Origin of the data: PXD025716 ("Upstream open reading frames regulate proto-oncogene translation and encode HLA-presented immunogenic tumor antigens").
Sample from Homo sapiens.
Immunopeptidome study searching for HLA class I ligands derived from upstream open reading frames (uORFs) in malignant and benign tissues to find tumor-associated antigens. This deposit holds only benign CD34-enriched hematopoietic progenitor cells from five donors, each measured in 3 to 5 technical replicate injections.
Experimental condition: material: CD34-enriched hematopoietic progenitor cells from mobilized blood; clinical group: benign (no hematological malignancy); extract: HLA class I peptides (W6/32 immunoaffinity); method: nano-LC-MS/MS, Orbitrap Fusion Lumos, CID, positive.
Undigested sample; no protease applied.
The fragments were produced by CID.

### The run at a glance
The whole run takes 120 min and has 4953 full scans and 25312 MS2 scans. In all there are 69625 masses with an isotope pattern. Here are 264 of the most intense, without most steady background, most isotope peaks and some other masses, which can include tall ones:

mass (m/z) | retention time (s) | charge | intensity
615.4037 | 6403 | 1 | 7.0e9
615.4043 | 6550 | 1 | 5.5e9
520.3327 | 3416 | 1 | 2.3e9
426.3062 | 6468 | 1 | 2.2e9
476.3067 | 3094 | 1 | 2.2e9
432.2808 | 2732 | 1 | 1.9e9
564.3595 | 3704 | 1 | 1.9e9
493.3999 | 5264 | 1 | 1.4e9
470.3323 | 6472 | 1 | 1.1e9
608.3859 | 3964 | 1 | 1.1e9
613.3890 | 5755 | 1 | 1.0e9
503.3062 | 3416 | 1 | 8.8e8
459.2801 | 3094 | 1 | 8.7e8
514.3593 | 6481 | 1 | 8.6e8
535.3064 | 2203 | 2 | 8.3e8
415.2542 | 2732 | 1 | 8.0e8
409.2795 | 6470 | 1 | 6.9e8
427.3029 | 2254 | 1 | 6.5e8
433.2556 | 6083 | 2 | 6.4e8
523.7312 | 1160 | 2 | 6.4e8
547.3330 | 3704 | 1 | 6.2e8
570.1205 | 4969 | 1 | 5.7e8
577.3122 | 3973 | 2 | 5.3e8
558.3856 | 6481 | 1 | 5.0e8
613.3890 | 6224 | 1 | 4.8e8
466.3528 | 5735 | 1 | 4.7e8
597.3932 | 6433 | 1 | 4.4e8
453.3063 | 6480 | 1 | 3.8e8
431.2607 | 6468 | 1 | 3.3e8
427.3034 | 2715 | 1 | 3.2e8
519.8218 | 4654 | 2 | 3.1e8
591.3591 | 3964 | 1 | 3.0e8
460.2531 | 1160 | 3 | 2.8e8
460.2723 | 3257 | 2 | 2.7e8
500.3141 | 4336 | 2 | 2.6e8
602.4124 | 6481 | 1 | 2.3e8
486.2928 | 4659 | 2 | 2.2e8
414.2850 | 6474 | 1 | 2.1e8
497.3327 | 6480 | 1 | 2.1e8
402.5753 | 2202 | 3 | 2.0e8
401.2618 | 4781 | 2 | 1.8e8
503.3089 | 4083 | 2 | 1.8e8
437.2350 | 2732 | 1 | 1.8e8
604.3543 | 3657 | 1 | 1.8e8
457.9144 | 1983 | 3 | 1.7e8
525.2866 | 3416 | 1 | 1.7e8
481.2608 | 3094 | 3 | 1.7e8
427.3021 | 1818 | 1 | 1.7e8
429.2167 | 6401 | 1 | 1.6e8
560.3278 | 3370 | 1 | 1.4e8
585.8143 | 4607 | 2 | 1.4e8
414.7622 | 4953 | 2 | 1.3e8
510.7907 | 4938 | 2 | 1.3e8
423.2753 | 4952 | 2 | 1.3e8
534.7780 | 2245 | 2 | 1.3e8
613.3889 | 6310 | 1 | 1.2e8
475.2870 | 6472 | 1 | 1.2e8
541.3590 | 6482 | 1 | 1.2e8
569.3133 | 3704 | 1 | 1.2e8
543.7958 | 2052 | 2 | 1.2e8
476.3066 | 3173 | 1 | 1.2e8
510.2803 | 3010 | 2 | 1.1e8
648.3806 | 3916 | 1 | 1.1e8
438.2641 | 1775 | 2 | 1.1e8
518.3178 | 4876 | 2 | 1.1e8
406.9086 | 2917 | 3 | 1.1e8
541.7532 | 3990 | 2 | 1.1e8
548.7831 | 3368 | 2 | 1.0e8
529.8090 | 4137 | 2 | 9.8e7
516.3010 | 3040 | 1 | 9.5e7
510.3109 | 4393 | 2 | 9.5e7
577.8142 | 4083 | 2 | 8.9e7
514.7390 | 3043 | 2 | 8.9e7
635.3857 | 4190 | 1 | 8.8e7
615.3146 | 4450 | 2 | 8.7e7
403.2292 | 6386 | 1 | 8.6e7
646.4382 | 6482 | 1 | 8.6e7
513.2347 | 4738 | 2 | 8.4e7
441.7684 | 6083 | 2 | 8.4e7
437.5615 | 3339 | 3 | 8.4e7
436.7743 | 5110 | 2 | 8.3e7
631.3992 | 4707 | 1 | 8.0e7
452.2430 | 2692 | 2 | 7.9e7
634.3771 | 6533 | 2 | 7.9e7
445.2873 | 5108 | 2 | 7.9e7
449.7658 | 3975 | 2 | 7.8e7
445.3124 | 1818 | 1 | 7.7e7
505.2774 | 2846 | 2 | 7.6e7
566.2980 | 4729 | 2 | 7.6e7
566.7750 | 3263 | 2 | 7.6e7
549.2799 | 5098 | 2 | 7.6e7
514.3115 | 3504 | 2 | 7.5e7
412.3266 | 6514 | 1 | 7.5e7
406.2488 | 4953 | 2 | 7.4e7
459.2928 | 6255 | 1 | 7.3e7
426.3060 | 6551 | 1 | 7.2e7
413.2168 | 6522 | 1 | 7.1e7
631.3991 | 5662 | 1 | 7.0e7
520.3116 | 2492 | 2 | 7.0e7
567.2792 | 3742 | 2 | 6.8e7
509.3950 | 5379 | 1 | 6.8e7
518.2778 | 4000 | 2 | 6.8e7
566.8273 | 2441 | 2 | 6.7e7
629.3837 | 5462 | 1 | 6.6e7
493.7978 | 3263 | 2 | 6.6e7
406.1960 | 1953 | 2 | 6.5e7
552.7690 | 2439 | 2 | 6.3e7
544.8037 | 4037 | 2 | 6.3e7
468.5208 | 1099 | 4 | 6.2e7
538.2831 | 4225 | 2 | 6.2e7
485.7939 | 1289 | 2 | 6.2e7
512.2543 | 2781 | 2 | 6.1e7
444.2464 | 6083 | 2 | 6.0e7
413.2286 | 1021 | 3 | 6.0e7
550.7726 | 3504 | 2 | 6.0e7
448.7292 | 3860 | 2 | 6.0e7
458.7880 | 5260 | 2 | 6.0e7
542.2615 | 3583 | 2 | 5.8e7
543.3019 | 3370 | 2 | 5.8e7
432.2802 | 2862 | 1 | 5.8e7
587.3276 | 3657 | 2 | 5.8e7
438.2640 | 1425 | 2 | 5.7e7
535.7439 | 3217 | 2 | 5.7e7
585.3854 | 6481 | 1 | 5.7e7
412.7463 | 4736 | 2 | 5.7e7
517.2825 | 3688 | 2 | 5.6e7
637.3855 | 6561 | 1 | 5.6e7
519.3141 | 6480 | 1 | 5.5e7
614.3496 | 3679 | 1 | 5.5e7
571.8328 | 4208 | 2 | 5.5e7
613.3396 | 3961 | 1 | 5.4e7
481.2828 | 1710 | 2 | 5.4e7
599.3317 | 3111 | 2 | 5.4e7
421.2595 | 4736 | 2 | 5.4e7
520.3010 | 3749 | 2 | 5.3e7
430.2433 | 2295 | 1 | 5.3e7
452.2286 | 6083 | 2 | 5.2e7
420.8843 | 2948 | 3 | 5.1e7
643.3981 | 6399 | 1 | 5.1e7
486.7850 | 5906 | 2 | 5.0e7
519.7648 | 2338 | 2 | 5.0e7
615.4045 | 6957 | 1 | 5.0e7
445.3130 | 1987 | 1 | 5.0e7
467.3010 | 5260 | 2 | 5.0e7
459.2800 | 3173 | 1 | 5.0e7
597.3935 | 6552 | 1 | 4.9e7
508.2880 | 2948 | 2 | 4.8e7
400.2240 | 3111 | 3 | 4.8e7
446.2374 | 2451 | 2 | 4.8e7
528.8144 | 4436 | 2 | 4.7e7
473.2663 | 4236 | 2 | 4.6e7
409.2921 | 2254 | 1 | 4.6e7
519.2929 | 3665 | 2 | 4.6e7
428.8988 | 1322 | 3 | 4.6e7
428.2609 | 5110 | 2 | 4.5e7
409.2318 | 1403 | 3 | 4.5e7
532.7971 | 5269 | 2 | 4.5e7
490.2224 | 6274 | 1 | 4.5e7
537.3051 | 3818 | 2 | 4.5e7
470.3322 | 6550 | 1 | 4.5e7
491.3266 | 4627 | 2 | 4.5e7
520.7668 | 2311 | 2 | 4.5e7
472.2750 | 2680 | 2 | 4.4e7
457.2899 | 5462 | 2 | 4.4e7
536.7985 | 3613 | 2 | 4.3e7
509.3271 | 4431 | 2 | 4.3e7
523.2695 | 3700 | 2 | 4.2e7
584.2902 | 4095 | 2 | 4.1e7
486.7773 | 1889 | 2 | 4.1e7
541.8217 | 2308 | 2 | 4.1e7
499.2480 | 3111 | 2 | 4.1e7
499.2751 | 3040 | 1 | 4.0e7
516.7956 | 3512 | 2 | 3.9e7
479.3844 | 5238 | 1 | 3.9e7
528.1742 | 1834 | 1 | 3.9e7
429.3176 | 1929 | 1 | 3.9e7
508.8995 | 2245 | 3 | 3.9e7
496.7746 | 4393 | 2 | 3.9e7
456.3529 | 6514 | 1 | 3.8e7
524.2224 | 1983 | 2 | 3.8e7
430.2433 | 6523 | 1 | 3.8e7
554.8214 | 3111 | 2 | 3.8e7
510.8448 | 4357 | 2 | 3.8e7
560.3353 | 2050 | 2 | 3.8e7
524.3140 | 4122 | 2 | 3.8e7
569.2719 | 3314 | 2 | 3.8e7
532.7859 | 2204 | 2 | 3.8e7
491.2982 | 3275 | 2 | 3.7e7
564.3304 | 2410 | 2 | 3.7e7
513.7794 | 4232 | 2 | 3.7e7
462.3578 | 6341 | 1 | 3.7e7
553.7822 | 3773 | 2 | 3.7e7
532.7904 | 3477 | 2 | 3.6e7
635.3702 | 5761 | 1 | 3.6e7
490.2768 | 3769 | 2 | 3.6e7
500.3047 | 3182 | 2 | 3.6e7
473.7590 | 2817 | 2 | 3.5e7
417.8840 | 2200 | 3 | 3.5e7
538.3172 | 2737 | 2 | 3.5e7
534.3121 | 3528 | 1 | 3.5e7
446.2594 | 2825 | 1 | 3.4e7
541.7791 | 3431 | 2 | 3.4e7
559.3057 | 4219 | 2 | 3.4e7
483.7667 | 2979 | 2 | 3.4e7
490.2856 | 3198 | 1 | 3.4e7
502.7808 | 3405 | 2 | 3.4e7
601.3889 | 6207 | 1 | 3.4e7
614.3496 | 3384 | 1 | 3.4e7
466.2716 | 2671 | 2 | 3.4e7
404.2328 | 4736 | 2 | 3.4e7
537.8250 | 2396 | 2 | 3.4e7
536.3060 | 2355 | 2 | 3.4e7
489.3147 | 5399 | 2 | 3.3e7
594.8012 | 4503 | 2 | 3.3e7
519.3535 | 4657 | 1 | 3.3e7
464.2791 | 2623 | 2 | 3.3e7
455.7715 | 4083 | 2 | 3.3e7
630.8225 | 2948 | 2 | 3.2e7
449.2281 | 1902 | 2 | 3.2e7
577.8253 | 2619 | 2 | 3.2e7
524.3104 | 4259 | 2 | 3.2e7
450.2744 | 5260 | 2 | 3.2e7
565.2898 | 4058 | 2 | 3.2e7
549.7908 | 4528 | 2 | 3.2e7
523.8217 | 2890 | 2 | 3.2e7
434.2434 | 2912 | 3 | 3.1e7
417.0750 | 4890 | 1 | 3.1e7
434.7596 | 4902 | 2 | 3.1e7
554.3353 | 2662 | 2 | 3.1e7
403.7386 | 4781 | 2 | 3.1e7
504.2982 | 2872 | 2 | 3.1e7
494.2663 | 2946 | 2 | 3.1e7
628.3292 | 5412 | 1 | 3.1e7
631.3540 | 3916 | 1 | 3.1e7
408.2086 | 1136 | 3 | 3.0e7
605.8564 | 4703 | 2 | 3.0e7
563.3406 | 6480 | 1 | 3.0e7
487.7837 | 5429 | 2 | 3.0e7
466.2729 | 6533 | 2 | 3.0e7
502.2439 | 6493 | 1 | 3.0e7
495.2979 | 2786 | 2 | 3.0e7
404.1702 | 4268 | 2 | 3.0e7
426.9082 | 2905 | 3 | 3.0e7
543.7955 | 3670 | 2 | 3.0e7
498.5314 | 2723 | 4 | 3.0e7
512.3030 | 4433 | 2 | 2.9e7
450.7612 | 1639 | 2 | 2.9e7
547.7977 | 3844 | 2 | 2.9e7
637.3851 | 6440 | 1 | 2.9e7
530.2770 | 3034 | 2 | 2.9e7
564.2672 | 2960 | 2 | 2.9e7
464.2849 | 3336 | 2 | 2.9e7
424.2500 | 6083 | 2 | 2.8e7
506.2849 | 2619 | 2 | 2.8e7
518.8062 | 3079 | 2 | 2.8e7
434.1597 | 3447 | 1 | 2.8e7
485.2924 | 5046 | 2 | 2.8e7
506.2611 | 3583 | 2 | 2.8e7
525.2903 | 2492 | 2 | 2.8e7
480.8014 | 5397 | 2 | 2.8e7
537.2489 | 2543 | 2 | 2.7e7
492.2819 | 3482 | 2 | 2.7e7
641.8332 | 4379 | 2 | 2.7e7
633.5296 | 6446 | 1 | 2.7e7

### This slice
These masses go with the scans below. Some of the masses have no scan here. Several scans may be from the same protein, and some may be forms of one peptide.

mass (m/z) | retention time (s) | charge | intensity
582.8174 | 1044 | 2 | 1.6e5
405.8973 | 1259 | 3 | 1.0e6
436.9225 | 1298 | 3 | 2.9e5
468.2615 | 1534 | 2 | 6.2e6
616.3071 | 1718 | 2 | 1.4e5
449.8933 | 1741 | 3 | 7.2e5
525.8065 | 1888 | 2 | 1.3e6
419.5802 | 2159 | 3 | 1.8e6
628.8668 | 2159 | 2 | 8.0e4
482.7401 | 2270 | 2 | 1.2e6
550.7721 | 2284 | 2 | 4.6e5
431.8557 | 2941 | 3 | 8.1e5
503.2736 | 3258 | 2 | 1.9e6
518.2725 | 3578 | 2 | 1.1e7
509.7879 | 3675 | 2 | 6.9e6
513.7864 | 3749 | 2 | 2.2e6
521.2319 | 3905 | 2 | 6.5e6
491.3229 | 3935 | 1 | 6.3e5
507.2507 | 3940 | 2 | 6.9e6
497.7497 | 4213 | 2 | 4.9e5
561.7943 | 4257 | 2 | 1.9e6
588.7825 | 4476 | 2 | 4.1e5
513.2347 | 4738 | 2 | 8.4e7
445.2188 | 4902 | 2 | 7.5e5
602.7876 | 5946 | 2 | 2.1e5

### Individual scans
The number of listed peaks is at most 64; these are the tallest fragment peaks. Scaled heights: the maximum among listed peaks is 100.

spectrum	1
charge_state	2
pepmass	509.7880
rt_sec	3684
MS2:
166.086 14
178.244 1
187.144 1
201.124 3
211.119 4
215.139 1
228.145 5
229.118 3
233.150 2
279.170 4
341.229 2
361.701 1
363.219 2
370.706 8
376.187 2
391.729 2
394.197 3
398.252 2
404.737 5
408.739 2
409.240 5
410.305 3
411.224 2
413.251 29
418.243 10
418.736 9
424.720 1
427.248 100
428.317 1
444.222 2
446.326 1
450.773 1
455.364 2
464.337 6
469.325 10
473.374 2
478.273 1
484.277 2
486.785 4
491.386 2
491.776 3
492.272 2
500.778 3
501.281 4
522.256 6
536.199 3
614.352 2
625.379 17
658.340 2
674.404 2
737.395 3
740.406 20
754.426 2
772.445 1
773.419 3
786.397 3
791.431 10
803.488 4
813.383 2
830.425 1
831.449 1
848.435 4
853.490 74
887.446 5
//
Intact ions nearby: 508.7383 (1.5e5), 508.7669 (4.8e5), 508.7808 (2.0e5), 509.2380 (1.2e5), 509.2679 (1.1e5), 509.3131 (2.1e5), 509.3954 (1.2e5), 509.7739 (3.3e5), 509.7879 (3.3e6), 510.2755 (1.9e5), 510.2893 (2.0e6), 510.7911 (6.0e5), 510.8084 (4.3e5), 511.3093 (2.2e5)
Leading candidate: ARLGVQDLF
ID confidence: secure
Annotation: y1 at 166.086 | internal DL-CO at 201.124 | b2-NH3 at 211.119 | b2 at 228.145 | internal DL at 229.118 | y2 at 279.170 | b3 at 341.229 | b7-H2O++ at 361.701 | b7++ at 370.706 | y3-H2O at 376.187 | y3 at 394.197 | b4 at 398.252 | b8-H2O++ at 418.243 | b8-NH3++ at 418.736 | b8++ at 427.248 | p-H2O++ at 500.778 | y4 at 522.256 | b6 at 625.379 | b7 at 740.406 | y7-H2O at 773.419 | y7 at 791.431 | b8 at 853.490

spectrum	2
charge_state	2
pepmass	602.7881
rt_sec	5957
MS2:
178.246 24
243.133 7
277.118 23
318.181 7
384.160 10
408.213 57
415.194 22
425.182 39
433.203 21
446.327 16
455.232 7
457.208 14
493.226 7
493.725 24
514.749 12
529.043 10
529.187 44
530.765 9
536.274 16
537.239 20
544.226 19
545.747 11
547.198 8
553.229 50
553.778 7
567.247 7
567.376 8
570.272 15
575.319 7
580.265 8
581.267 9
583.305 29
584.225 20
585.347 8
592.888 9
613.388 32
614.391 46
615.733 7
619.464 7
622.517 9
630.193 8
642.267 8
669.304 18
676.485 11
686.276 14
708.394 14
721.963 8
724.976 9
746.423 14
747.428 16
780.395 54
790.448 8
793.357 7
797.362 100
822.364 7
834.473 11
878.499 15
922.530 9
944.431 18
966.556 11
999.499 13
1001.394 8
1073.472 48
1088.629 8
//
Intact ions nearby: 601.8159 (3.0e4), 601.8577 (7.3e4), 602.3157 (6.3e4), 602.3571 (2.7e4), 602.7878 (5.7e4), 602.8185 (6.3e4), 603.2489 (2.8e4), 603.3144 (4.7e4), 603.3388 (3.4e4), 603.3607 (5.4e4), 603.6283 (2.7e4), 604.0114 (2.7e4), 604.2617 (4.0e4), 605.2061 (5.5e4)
Leading candidate: FYNPFQFEI
ID confidence: secure
Annotation: y2-H2O at 243.133 | y3 at 408.213 | b3 at 425.182 | y4 at 536.274 | b5 at 669.304 | y6 at 780.395 | b6 at 797.362 | b7 at 944.431 | b8 at 1073.472

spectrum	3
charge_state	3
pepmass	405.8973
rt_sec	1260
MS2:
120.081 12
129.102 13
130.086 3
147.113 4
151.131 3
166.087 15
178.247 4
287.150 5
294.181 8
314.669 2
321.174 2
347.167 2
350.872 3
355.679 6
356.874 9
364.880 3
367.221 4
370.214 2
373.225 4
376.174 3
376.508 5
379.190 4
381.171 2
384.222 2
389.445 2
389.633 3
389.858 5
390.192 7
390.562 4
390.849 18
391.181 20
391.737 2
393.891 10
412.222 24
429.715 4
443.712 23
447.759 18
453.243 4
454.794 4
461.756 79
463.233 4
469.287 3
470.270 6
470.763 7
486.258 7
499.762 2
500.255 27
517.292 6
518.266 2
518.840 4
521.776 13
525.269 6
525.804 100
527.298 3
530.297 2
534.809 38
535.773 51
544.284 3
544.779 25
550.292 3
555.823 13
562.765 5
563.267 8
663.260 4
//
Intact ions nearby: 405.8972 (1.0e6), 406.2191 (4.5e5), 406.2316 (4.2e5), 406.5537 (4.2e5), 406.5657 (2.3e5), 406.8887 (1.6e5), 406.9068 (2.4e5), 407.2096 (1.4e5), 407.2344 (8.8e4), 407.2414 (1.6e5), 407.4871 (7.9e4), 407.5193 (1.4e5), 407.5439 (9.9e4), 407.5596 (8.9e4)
Leading candidate: RRMEHLVKF
ID confidence: secure
Annotation: imm F at 120.081 | y1 at 166.087 | b4++ at 287.150 | y2 at 294.181 | b5-NH3++ at 347.167 | b5++ at 355.679 | b6++ at 412.222 | b7-NH3++ at 453.243 | b7++ at 461.756 | b8-NH3++ at 517.292 | y8-NH3++ at 521.776 | b8++ at 525.804 | y8++ at 530.297

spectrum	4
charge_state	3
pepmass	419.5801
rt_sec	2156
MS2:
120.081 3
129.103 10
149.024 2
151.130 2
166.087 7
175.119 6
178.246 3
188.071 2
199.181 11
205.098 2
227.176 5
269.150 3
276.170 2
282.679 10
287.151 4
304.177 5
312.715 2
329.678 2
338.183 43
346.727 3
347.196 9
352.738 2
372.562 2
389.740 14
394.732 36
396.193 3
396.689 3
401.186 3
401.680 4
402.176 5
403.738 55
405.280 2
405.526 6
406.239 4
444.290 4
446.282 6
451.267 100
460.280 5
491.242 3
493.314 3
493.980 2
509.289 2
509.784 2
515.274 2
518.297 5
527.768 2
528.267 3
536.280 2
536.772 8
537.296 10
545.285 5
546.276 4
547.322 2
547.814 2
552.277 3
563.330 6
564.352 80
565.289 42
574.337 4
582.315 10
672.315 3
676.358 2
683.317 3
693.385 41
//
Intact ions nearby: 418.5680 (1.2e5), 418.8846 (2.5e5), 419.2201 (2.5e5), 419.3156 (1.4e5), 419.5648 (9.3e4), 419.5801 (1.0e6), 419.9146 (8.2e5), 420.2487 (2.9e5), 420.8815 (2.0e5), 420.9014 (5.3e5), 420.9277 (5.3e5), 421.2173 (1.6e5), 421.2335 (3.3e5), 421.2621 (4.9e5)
Leading candidate: FRNFKIIYR
ID confidence: secure
Annotation: imm F at 120.081 | y1 at 175.119 | internal II-CO at 199.181 | internal II at 227.176 | internal FK at 276.170 | y4++ at 282.679 | b2-NH3 at 287.151 | b2 at 304.177 | y2 at 338.183 | y5++ at 346.727 | b5++ at 347.196 | b6-H2O++ at 394.732 | b6++ at 403.738 | y3 at 451.267 | b7++ at 460.280 | a4 at 537.296 | y4-NH3 at 547.322 | y4 at 564.352 | b4 at 565.289 | b5-NH3 at 676.358 | b5 at 693.385

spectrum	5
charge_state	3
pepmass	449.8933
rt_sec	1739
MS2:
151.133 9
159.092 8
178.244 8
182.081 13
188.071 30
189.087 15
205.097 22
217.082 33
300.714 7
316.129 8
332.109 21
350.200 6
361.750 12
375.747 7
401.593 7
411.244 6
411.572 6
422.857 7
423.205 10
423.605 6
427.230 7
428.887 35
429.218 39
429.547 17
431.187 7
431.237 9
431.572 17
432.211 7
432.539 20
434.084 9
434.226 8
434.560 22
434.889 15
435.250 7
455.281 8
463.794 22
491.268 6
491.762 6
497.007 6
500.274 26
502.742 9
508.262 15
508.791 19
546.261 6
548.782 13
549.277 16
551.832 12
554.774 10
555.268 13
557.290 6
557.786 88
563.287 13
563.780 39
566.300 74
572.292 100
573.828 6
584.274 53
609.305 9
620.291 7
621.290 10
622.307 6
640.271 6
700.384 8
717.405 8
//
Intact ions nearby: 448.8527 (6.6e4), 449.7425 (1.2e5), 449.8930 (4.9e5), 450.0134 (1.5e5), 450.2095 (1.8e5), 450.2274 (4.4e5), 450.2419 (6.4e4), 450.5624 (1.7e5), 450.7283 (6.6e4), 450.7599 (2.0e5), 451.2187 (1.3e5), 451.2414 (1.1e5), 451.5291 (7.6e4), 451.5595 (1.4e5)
Leading candidate: SEDARKTINQW
ID confidence: probable
Annotation: imm W at 159.092 | a2 at 189.087 | y1 at 205.097 | b2 at 217.082 | y2-NH3 at 316.129 | b3 at 332.109 | y8-NH3++ at 500.274 | b9++ at 508.262 | y8++ at 508.791 | y9-H2O++ at 557.290 | y9-NH3++ at 557.786 | b10-H2O++ at 563.287 | b10-NH3++ at 563.780 | y9++ at 566.300 | b10++ at 572.292 | y10-NH3++ at 622.307

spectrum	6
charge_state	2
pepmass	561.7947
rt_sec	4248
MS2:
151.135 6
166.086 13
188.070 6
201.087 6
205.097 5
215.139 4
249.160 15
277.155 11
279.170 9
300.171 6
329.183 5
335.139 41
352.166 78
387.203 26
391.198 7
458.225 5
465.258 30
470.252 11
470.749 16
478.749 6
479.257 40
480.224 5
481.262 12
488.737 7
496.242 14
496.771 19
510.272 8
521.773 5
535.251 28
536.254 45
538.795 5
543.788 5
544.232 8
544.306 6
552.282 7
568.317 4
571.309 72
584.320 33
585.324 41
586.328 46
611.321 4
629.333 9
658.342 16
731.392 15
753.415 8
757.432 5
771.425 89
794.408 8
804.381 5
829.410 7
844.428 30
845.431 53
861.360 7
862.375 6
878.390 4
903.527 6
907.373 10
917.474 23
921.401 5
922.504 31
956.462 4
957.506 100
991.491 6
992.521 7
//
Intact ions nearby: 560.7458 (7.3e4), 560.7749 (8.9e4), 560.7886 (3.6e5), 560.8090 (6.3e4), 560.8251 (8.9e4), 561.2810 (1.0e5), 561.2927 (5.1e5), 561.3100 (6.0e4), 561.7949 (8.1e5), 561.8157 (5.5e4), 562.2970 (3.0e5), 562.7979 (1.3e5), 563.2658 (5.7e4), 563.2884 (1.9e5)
Leading candidate: AEKEISLWF
ID confidence: secure
Annotation: y1 at 166.086 | b2 at 201.087 | b5-H2O++ at 277.155 | internal LW at 300.171 | b3 at 329.183 | y2 at 352.166 | internal SLW at 387.203 | b4 at 458.225 | b8-H2O++ at 470.252 | b8++ at 479.257 | y4 at 552.282 | b5 at 571.309 | b6 at 658.342 | b7-H2O at 753.415 | b7 at 771.425 | y6 at 794.408 | y7 at 922.504 | b8 at 957.506

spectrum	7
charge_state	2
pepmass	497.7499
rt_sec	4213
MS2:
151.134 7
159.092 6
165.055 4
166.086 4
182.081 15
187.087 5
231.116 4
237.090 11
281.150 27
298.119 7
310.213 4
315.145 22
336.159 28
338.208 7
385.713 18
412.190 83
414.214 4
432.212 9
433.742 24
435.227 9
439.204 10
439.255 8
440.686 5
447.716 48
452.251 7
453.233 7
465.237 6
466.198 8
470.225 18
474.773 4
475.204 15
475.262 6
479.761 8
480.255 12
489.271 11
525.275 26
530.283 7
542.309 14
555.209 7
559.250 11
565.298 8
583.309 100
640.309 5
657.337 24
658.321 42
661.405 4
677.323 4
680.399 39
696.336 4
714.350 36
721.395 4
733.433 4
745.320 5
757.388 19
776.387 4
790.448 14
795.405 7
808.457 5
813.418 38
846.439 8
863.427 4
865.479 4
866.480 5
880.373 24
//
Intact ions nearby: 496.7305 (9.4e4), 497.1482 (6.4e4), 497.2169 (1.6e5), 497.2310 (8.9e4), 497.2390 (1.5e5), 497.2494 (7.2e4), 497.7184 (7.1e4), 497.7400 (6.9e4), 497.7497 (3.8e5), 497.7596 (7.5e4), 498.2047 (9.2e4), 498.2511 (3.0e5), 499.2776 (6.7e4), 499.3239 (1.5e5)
Leading candidate: ADSPVLMVY
ID confidence: secure
Annotation: y1 at 182.081 | y2 at 281.150 | internal PVL at 310.213 | y3 at 412.190 | b5 at 470.225 | y4 at 525.275 | b6-H2O at 565.298 | b6 at 583.309 | b7-H2O at 696.336 | b7 at 714.350 | y6 at 721.395 | b8-H2O at 795.405 | b8 at 813.418

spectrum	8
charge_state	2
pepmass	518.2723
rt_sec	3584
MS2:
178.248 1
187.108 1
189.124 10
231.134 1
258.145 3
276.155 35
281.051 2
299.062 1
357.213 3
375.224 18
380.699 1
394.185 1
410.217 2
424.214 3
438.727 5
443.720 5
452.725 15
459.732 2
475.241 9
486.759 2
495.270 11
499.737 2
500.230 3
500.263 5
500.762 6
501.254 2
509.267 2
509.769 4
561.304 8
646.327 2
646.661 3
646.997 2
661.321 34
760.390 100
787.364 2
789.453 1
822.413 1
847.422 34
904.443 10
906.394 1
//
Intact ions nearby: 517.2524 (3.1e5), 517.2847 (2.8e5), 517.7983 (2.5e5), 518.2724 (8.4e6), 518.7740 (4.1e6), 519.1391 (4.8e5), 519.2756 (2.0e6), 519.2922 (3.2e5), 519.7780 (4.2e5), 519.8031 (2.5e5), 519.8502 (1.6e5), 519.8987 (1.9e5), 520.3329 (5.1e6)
Leading candidate: GRNFWVSGL
ID confidence: secure
Annotation: internal VS at 187.108 | y2 at 189.124 | y3-H2O at 258.145 | y3 at 276.155 | y4-H2O at 357.213 | y4 at 375.224 | b6++ at 380.699 | b7++ at 424.214 | b8-H2O++ at 443.720 | b8++ at 452.725 | b4 at 475.241 | p-H2O++ at 509.267 | y5 at 561.304 | b5 at 661.321 | b6 at 760.390 | y7 at 822.413 | b7 at 847.422 | b8 at 904.443

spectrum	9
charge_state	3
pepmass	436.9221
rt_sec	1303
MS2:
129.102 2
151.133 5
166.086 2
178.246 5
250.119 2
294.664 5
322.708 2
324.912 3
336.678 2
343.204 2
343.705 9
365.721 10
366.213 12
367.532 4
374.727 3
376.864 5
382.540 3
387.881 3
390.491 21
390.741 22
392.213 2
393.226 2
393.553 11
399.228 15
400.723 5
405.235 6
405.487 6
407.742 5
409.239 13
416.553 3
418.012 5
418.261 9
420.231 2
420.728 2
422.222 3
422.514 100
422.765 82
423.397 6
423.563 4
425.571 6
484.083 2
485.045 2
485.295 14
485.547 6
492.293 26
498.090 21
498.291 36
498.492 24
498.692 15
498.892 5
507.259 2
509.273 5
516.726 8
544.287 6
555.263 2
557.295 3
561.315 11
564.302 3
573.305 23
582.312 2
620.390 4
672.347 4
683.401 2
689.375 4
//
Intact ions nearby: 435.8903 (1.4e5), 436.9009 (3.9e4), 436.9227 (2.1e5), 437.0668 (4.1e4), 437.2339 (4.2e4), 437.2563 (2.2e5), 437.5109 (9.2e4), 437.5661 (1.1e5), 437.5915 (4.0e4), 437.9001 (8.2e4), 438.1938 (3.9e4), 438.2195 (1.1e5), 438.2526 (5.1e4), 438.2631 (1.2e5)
Leading candidate: KRFEQKGFRL
ID confidence: probable
Annotation: b5-NH3++ at 336.678 | y6-NH3++ at 366.213 | y6++ at 374.727 | b6-NH3++ at 400.723 | b6++ at 409.239 | y4 at 492.293 | b4-NH3 at 544.287 | b4 at 561.315 | y5 at 620.390 | b5-NH3 at 672.347 | b5 at 689.375

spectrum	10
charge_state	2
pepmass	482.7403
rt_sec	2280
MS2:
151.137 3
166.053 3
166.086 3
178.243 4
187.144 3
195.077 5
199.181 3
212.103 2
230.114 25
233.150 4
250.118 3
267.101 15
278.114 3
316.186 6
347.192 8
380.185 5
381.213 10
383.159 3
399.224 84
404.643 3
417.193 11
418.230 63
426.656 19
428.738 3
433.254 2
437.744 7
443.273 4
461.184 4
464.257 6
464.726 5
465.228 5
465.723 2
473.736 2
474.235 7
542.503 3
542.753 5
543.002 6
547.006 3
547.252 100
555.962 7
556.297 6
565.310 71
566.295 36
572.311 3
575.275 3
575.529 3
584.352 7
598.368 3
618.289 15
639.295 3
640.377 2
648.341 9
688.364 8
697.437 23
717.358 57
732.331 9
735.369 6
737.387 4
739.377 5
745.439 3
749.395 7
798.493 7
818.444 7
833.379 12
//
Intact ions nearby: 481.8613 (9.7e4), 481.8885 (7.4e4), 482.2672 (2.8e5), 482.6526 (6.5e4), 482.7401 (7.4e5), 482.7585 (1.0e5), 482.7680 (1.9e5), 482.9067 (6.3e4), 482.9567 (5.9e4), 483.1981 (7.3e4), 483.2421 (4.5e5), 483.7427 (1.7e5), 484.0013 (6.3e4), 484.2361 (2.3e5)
Leading candidate: TQPGYANTL
ID confidence: secure
Annotation: b2-H2O at 212.103 | b2 at 230.114 | y2 at 233.150 | y3 at 347.192 | y4 at 418.230 | p-H2O++ at 473.736 | b5 at 547.252 | b6 at 618.289 | y7-H2O at 717.358 | b7 at 732.331 | y7 at 735.369 | b8 at 833.379

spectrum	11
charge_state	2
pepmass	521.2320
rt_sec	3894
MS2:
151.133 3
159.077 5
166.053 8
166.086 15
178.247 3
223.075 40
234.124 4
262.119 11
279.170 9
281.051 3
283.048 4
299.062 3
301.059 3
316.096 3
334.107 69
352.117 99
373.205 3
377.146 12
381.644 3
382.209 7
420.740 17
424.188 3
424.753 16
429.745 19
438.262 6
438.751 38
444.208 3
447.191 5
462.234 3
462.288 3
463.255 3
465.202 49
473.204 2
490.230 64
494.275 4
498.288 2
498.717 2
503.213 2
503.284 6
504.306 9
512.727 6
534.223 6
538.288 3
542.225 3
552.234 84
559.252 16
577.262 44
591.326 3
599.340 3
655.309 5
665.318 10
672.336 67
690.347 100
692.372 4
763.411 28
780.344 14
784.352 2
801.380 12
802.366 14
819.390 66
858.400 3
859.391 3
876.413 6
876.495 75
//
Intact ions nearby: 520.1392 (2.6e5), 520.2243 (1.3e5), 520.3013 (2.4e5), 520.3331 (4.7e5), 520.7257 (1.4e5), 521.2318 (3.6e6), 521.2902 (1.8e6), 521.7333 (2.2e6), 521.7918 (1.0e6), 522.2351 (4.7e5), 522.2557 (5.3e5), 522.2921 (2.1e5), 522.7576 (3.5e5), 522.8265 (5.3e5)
Leading candidate: NFDLSIEGM[Oxidation]
ID confidence: secure
Annotation: y2-CH4SO at 159.077 | y1 at 166.053 | y2 at 223.075 | a2 at 234.124 | b2 at 262.119 | y3-H2O at 334.107 | y3 at 352.117 | b3 at 377.146 | y4-H2O at 447.191 | a4 at 462.234 | y4 at 465.202 | b4-NH3 at 473.204 | b4 at 490.230 | y5-H2O at 534.223 | y5 at 552.234 | b5-H2O at 559.252 | b5 at 577.262 | y6 at 665.318 | b6-H2O at 672.336 | b6 at 690.347 | y7 at 780.344 | b7-H2O at 801.380 | b7-NH3 at 802.366 | b7 at 819.390 | b8-H2O at 858.400 | b8-NH3 at 859.391 | b8 at 876.413

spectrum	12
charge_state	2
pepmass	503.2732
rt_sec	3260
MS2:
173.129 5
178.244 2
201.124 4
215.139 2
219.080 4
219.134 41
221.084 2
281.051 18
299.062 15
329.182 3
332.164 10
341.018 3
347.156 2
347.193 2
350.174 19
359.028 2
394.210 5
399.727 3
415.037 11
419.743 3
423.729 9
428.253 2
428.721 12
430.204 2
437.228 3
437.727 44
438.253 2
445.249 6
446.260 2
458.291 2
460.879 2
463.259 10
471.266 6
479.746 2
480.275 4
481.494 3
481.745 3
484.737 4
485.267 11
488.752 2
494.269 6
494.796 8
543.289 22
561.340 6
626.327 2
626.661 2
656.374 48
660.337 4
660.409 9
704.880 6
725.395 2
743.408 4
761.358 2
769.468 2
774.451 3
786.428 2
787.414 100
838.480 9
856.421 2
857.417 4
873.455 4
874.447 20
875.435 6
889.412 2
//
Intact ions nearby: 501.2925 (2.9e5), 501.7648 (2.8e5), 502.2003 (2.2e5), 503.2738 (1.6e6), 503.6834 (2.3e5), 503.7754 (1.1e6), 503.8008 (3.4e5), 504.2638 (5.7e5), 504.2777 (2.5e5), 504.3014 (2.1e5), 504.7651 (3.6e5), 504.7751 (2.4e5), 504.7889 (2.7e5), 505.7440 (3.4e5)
Leading candidate: GRSEILMSL
ID confidence: secure
Annotation: y2-H2O at 201.124 | internal MS at 219.080 | y2 at 219.134 | y3-H2O at 332.164 | y3 at 350.174 | b7++ at 394.210 | b8-H2O++ at 428.721 | b4 at 430.204 | b8++ at 437.727 | y4-H2O at 445.249 | y4 at 463.259 | p-H2O++ at 494.269 | b5 at 543.289 | b6 at 656.374 | b7 at 787.414 | b8-NH3 at 857.417 | b8 at 874.447

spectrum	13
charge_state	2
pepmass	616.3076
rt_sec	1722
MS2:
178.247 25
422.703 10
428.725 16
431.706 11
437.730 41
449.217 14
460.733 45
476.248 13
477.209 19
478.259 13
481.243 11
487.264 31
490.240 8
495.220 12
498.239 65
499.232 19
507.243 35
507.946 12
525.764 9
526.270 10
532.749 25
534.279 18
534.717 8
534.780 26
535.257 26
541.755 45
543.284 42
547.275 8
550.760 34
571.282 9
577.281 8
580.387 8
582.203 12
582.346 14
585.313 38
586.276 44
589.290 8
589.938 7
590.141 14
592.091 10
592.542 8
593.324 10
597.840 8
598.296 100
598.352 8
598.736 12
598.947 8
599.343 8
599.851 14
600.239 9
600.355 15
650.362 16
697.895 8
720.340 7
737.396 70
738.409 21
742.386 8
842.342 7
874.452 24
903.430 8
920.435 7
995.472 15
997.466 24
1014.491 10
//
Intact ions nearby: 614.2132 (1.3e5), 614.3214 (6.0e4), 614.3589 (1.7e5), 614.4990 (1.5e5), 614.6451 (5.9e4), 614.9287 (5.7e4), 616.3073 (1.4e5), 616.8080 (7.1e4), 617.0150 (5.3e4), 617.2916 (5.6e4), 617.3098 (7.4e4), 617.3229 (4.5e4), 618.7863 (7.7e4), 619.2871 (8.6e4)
Leading candidate: EEVHSRFQSL
ID confidence: secure
Annotation: y7-H2O++ at 428.725 | y7++ at 437.730 | y4-H2O at 476.248 | b4-H2O at 477.209 | y8-H2O++ at 478.259 | y8++ at 487.264 | b4 at 495.220 | b8-H2O++ at 498.239 | b8++ at 507.243 | b9-H2O++ at 541.755 | b9++ at 550.760 | y5 at 650.362 | b6-H2O at 720.340 | y6 at 737.396 | y7 at 874.452 | b8-H2O at 995.472

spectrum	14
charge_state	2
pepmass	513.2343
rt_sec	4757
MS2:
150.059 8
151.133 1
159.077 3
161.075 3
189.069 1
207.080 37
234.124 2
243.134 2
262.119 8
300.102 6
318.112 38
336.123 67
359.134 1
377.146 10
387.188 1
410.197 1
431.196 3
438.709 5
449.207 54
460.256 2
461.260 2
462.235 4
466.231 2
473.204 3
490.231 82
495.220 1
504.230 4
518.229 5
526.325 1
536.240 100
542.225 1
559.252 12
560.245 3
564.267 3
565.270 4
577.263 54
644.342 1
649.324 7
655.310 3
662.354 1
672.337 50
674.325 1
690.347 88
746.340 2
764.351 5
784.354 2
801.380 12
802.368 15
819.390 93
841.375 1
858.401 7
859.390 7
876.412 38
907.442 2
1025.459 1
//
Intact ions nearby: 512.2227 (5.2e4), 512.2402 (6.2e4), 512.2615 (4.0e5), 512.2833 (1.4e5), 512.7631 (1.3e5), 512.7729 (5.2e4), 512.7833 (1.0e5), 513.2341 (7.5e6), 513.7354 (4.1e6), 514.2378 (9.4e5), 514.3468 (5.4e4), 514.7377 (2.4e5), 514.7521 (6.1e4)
Compared with scan 11, the neutral mass is about 16.00 Da lighter. Shared peaks include that scan's b2, b3, b4, b5, b6, b7 and b8. Moved by the same mass: scan 11's y1 to 150.059, y2 to 207.080, y3 to 336.123, y4 to 449.207, y5 to 536.240.
Leading candidate: NFDLSIEGM
ID confidence: secure
Annotation: y1 at 150.059 | y2-H2O at 189.069 | y2 at 207.080 | a2 at 234.124 | internal IE at 243.134 | b2 at 262.119 | y3-H2O at 318.112 | y3 at 336.123 | b3-H2O at 359.134 | b3 at 377.146 | internal SIEG at 387.188 | y4-H2O at 431.196 | y4 at 449.207 | a4 at 462.235 | b4-NH3 at 473.204 | b4 at 490.231 | p-H2O++ at 504.230 | y5-H2O at 518.229 | y5 at 536.240 | b5-H2O at 559.252 | b5 at 577.263 | y6 at 649.324 | a6 at 662.354 | b6-H2O at 672.337 | b6 at 690.347 | y7-H2O at 746.340 | y7 at 764.351 | b7-H2O at 801.380 | b7-NH3 at 802.368 | b7 at 819.390 | b8-H2O at 858.401 | b8-NH3 at 859.390 | b8 at 876.412 | p at 1025.459

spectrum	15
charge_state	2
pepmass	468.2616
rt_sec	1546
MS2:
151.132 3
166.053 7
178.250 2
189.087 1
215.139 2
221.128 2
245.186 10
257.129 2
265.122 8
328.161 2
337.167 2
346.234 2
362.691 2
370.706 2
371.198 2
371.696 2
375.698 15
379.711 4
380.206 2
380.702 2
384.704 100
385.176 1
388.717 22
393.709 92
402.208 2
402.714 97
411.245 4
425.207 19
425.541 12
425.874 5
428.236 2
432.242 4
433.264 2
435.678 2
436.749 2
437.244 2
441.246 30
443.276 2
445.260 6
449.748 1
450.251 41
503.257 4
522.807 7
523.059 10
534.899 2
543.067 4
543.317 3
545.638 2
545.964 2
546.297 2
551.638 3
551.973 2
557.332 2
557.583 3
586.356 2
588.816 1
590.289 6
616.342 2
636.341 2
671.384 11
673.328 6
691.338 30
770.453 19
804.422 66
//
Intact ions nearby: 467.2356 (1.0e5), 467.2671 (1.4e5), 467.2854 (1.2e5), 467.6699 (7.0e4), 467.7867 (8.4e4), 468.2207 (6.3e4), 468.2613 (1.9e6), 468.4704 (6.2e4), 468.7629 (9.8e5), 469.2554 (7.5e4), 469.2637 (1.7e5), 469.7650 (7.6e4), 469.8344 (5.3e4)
Leading candidate: GRTSTSTLL
ID confidence: secure
Annotation: internal TS at 189.087 | internal TL at 215.139 | y2 at 245.186 | b7-H2O++ at 337.167 | y3 at 346.234 | b8-H2O++ at 393.709 | b4 at 402.208 | b8++ at 402.714 | y4 at 433.264 | b5 at 503.257 | b6 at 590.289 | b7-H2O at 673.328 | b7 at 691.338 | b8 at 804.422

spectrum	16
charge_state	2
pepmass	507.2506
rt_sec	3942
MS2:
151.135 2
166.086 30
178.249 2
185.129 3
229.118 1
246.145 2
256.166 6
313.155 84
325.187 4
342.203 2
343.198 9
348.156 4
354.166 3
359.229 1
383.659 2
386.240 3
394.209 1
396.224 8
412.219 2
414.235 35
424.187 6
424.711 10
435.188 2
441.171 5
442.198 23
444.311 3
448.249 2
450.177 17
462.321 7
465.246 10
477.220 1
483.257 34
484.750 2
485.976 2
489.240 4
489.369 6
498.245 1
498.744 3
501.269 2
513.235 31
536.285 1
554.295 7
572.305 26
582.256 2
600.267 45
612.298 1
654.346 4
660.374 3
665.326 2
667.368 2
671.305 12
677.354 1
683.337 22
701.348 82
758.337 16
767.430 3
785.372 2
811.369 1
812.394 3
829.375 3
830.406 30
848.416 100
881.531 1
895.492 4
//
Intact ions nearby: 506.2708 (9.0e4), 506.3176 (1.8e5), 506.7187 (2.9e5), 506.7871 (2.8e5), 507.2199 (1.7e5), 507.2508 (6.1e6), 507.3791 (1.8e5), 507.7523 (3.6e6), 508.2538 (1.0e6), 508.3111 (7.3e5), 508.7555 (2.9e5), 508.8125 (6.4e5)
Leading candidate: LAASASAEFF
ID confidence: secure
Annotation: y1 at 166.086 | b2 at 185.129 | b3 at 256.166 | y2 at 313.155 | b4-H2O at 325.187 | b4 at 343.198 | internal AEF at 348.156 | a5 at 386.240 | b5-H2O at 396.224 | b5 at 414.235 | y3-H2O at 424.187 | internal SAEF at 435.188 | y3 at 442.198 | b6-H2O at 483.257 | p-H2O++ at 498.245 | b6 at 501.269 | y4 at 513.235 | b7-H2O at 554.295 | b7 at 572.305 | y5-H2O at 582.256 | y5 at 600.267 | y6 at 671.305 | b8-H2O at 683.337 | b8 at 701.348 | y7 at 758.337 | y8-H2O at 811.369 | y8 at 829.375 | b9-H2O at 830.406 | b9 at 848.416

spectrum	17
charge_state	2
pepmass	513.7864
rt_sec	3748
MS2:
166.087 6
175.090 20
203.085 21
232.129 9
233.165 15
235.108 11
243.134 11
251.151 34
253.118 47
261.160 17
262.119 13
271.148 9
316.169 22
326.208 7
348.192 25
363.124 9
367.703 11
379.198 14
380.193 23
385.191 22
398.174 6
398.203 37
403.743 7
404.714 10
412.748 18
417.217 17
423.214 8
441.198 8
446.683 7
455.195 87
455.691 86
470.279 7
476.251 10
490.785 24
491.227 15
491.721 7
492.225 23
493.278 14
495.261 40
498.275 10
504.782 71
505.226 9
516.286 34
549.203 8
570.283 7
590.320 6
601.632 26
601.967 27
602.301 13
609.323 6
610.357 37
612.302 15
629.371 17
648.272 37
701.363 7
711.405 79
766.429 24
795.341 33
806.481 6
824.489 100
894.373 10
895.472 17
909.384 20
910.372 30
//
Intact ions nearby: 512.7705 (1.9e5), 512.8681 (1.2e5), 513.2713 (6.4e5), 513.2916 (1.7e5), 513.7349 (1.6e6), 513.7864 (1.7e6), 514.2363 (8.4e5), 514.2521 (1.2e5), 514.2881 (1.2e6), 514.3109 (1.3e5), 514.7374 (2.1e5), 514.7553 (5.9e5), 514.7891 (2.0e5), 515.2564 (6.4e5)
Leading candidate: AMLTVLHEI
ID confidence: secure
Annotation: a2 at 175.090 | b2 at 203.085 | y2-H2O at 243.134 | internal LH at 251.151 | b3 at 316.169 | y3-H2O at 380.193 | y3 at 398.203 | y7-H2O++ at 403.743 | y7++ at 412.748 | b4 at 417.217 | y4-H2O at 493.278 | b5-H2O at 498.275 | p-H2O++ at 504.782 | b5 at 516.286 | y5 at 610.357 | b6 at 629.371 | y6 at 711.405 | b7 at 766.429 | y7-H2O at 806.481 | y7 at 824.489 | b8 at 895.472

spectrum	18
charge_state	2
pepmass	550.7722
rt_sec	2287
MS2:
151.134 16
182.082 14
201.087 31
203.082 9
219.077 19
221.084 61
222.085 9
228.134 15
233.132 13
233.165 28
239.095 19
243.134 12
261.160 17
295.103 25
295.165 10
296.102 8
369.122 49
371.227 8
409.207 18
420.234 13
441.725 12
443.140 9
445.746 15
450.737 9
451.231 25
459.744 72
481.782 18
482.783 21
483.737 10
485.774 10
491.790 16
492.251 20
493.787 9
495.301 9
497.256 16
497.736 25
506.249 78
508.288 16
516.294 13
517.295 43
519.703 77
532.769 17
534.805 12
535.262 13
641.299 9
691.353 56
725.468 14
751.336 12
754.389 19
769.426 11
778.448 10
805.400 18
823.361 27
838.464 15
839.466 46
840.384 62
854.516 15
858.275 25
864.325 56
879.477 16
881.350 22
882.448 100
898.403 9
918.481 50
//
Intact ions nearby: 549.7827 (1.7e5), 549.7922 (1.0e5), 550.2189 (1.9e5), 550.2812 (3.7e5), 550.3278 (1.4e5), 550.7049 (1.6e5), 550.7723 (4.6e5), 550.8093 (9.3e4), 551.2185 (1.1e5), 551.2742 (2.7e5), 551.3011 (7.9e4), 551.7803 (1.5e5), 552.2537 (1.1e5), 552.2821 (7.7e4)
Leading candidate: FLNEHLQEA
ID confidence: secure
Annotation: y2-H2O at 201.087 | a2 at 233.165 | b2 at 261.160 | b7++ at 441.725 | b8-NH3++ at 497.736 | b8++ at 506.249 | b5 at 641.299 | b6 at 754.389 | y7-NH3 at 823.361 | y7 at 840.384 | b7 at 882.448
Another precursor seems to contribute: SRYQGVNLY [z=2] - y1 at 182.082 | y2 at 295.165 | y3 at 409.207 | b4 at 535.262 | b6 at 691.353 | b7 at 805.400 | b8 at 918.481

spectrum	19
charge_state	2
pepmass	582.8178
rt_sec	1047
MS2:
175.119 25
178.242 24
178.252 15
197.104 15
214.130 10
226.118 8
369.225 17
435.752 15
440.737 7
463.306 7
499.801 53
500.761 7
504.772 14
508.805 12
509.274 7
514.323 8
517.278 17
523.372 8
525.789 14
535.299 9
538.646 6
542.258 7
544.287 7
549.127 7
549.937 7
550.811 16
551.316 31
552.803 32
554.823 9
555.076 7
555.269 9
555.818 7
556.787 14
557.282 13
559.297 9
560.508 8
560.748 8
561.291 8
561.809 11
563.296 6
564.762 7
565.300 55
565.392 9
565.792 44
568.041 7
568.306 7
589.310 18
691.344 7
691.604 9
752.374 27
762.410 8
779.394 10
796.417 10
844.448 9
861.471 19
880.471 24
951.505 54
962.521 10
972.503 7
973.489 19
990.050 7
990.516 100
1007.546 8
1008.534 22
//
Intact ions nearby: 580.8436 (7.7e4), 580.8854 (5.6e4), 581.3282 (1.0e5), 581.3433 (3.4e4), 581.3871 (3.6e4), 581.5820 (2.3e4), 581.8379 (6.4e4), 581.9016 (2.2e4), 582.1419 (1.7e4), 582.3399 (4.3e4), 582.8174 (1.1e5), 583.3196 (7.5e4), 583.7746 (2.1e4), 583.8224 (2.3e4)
Leading candidate: GRAKYWVER
ID confidence: secure
Annotation: y1 at 175.119 | b2-NH3 at 197.104 | b2 at 214.130 | y6++ at 440.737 | b5-NH3 at 559.297 | y4 at 589.310 | y5 at 752.374 | b6 at 762.410 | b7-NH3 at 844.448 | b7 at 861.471 | y6 at 880.471 | y7 at 951.505 | a8 at 962.521 | b8-H2O at 972.503 | b8-NH3 at 973.489 | b8 at 990.516

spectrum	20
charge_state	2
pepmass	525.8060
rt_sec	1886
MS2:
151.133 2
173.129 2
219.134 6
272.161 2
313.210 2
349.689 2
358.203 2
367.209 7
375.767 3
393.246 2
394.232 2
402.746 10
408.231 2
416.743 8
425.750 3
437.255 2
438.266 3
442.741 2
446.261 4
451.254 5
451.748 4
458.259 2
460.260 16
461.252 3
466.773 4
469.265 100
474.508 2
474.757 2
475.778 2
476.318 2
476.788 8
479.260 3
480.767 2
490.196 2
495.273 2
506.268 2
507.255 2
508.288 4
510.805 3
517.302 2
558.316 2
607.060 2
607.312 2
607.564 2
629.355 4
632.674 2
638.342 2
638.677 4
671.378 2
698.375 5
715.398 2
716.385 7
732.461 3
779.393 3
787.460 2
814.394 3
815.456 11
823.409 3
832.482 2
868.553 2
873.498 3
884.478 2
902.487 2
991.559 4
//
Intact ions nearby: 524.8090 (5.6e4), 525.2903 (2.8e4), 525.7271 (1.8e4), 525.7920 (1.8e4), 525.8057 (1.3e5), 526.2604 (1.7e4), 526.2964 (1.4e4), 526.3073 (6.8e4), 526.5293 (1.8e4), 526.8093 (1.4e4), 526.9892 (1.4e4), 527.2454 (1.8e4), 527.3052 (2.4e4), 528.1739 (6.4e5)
Leading candidate: RRYVASVSL
ID confidence: secure
Annotation: y2 at 219.134 | b2 at 313.210 | b6-H2O++ at 358.203 | b6++ at 367.209 | b7-NH3++ at 408.231 | b7++ at 416.743 | b8-H2O++ at 451.254 | b8-NH3++ at 451.748 | b3-H2O at 458.259 | b8++ at 460.260 | b4-NH3 at 558.316 | b5-NH3 at 629.355 | b6-H2O at 715.398 | b6-NH3 at 716.385 | b7-NH3 at 815.456 | b7 at 832.482 | b8-NH3 at 902.487

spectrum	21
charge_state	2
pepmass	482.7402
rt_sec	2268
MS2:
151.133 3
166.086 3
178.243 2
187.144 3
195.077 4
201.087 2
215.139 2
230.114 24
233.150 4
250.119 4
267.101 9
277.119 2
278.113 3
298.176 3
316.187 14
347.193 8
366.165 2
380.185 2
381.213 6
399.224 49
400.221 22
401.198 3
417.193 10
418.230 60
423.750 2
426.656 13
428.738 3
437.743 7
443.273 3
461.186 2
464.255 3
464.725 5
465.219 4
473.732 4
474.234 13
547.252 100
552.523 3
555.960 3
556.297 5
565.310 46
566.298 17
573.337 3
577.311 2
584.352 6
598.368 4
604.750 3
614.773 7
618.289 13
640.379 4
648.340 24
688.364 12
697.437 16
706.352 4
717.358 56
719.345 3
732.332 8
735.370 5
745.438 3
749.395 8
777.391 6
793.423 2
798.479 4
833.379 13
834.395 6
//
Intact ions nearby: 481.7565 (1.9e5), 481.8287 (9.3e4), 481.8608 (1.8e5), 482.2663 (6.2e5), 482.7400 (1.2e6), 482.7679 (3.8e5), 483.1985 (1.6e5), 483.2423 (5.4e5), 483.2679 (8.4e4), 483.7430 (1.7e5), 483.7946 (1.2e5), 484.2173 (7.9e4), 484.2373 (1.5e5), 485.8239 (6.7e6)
Same precursor as scan 10 and at about the same time. Recurring here: that scan's b5, b6, b7, b8, y2, y3, y4 and y7.
Leading candidate: TQPGYANTL
ID confidence: secure
Annotation: y2-H2O at 215.139 | b2 at 230.114 | y2 at 233.150 | y3 at 347.193 | y4-H2O at 400.221 | y4 at 418.230 | p-H2O++ at 473.732 | b5 at 547.252 | b6 at 618.289 | y7-H2O at 717.358 | b7 at 732.332 | y7 at 735.370 | b8 at 833.379

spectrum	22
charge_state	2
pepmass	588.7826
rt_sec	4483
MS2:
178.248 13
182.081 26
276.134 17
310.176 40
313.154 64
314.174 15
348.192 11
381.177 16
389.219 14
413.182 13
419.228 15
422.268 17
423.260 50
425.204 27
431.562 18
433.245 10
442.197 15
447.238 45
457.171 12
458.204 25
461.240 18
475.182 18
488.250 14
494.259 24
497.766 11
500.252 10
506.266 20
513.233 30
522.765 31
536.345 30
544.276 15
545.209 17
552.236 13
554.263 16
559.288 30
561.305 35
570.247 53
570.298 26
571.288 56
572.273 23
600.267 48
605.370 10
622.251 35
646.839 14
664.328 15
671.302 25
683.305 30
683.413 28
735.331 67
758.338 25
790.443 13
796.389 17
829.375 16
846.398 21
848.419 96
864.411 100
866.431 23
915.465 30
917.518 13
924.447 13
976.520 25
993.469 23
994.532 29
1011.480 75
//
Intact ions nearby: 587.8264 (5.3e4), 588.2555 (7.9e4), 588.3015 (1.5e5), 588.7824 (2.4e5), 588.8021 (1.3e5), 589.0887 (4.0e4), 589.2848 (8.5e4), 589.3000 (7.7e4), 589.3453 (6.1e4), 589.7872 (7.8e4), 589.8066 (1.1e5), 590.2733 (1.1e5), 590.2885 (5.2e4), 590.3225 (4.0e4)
Against scan 16, this peptide measures about 163.06 Da heavier. The peaks in common include that scan's y2, y3, y4, y5, y6, y7 and y8. Moved by the same mass: scan 16's b2 to 348.192 (b3 here), b3 to 419.228 (b4 here), b4 to 506.266 (b5 here), b6 to 664.328 (b7 here), b8 to 864.411 (b9 here).
Leading candidate: YLAASASAEFF
ID confidence: secure
Annotation: y2 at 313.154 | b3 at 348.192 | b4 at 419.228 | y3 at 442.197 | b5-H2O at 488.250 | b5 at 506.266 | y4 at 513.233 | b6-H2O at 559.288 | y5 at 600.267 | b7 at 664.328 | y6 at 671.302 | y7 at 758.338 | y8 at 829.375 | b9-H2O at 846.398 | b9 at 864.411 | b10-H2O at 993.469 | b10 at 1011.480
Another precursor seems to contribute: EESFFILKY [z=2] - y1 at 182.081 | y2 at 310.176 | y3 at 423.260 | y4 at 536.345 | y5 at 683.413 | b7 at 866.431 | y7 at 917.518

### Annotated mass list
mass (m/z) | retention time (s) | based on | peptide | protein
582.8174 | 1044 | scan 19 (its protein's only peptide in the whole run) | GRAKYWVER | RGPD1 (or a close relative) (rests on one peptide)
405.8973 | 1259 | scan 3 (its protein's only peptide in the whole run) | RRMEHLVKF | AKAP10 (rests on one peptide)
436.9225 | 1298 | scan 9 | KRFEQKGFRL | NME2 (or a close relative)
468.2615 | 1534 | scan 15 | GRTSTSTLL | UBAP2L
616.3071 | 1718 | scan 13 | EEVHSRFQSL | SERPINB1
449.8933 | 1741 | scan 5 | SEDARKTINQW | SERPINB1
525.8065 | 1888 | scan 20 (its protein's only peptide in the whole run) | RRYVASVSL | KLHL12 (rests on one peptide)
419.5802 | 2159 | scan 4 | FRNFKIIYR | AP2S1
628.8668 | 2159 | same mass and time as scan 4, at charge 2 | FRNFKIIYR | AP2S1
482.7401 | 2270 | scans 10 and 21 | TQPGYANTL | SLC25A3
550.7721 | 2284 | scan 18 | FLNEHLQEA | ASCC3
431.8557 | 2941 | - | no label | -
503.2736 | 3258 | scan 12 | GRSEILMSL | HEATR5B
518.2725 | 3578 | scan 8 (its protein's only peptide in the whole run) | GRNFWVSGL | SAFB (rests on one peptide)
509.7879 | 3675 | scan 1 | ARLGVQDLF | SERPINB1
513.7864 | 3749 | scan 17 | AMLTVLHEI | ASCC3
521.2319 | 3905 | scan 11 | NFDLSIEGM[Oxidation] | BPI
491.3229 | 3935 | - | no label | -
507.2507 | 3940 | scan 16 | LAASASAEFF | SLC25A3
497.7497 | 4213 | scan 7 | ADSPVLMVY | HNRNPL
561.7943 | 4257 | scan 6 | AEKEISLWF | NME2
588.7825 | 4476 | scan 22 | YLAASASAEFF | SLC25A3
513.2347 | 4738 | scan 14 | NFDLSIEGM | BPI
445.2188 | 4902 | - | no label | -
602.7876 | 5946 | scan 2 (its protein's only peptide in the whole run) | FYNPFQFEI | ASF1A (rests on one peptide)

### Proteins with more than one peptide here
- Scans 1, 5 and 13: 3 peptides of Leukocyte elastase inhibitor (SERPINB1, P30740). These scans cover residues 64-73, 125-135 and 289-297 of its 379 residues.
- Scans 6 and 9: 2 peptides of Nucleoside diphosphate kinase B (NME2, P22392). These scans cover residues 26-35 and 126-134 of its 152 residues. 1 of the peptides could also come from a close relative.
- Scans 10, 16, 21 and 22: 3 peptides of Solute carrier family 25 member 3 (SLC25A3, Q00325). These scans cover residues 165-175 and 192-200 of its 362 residues.
- Scans 17 and 18: 2 peptides of Activating signal cointegrator 1 complex subunit 3 (ASCC3, Q8N3C0). These scans cover residues 199-207 and 509-517 of its 2202 residues.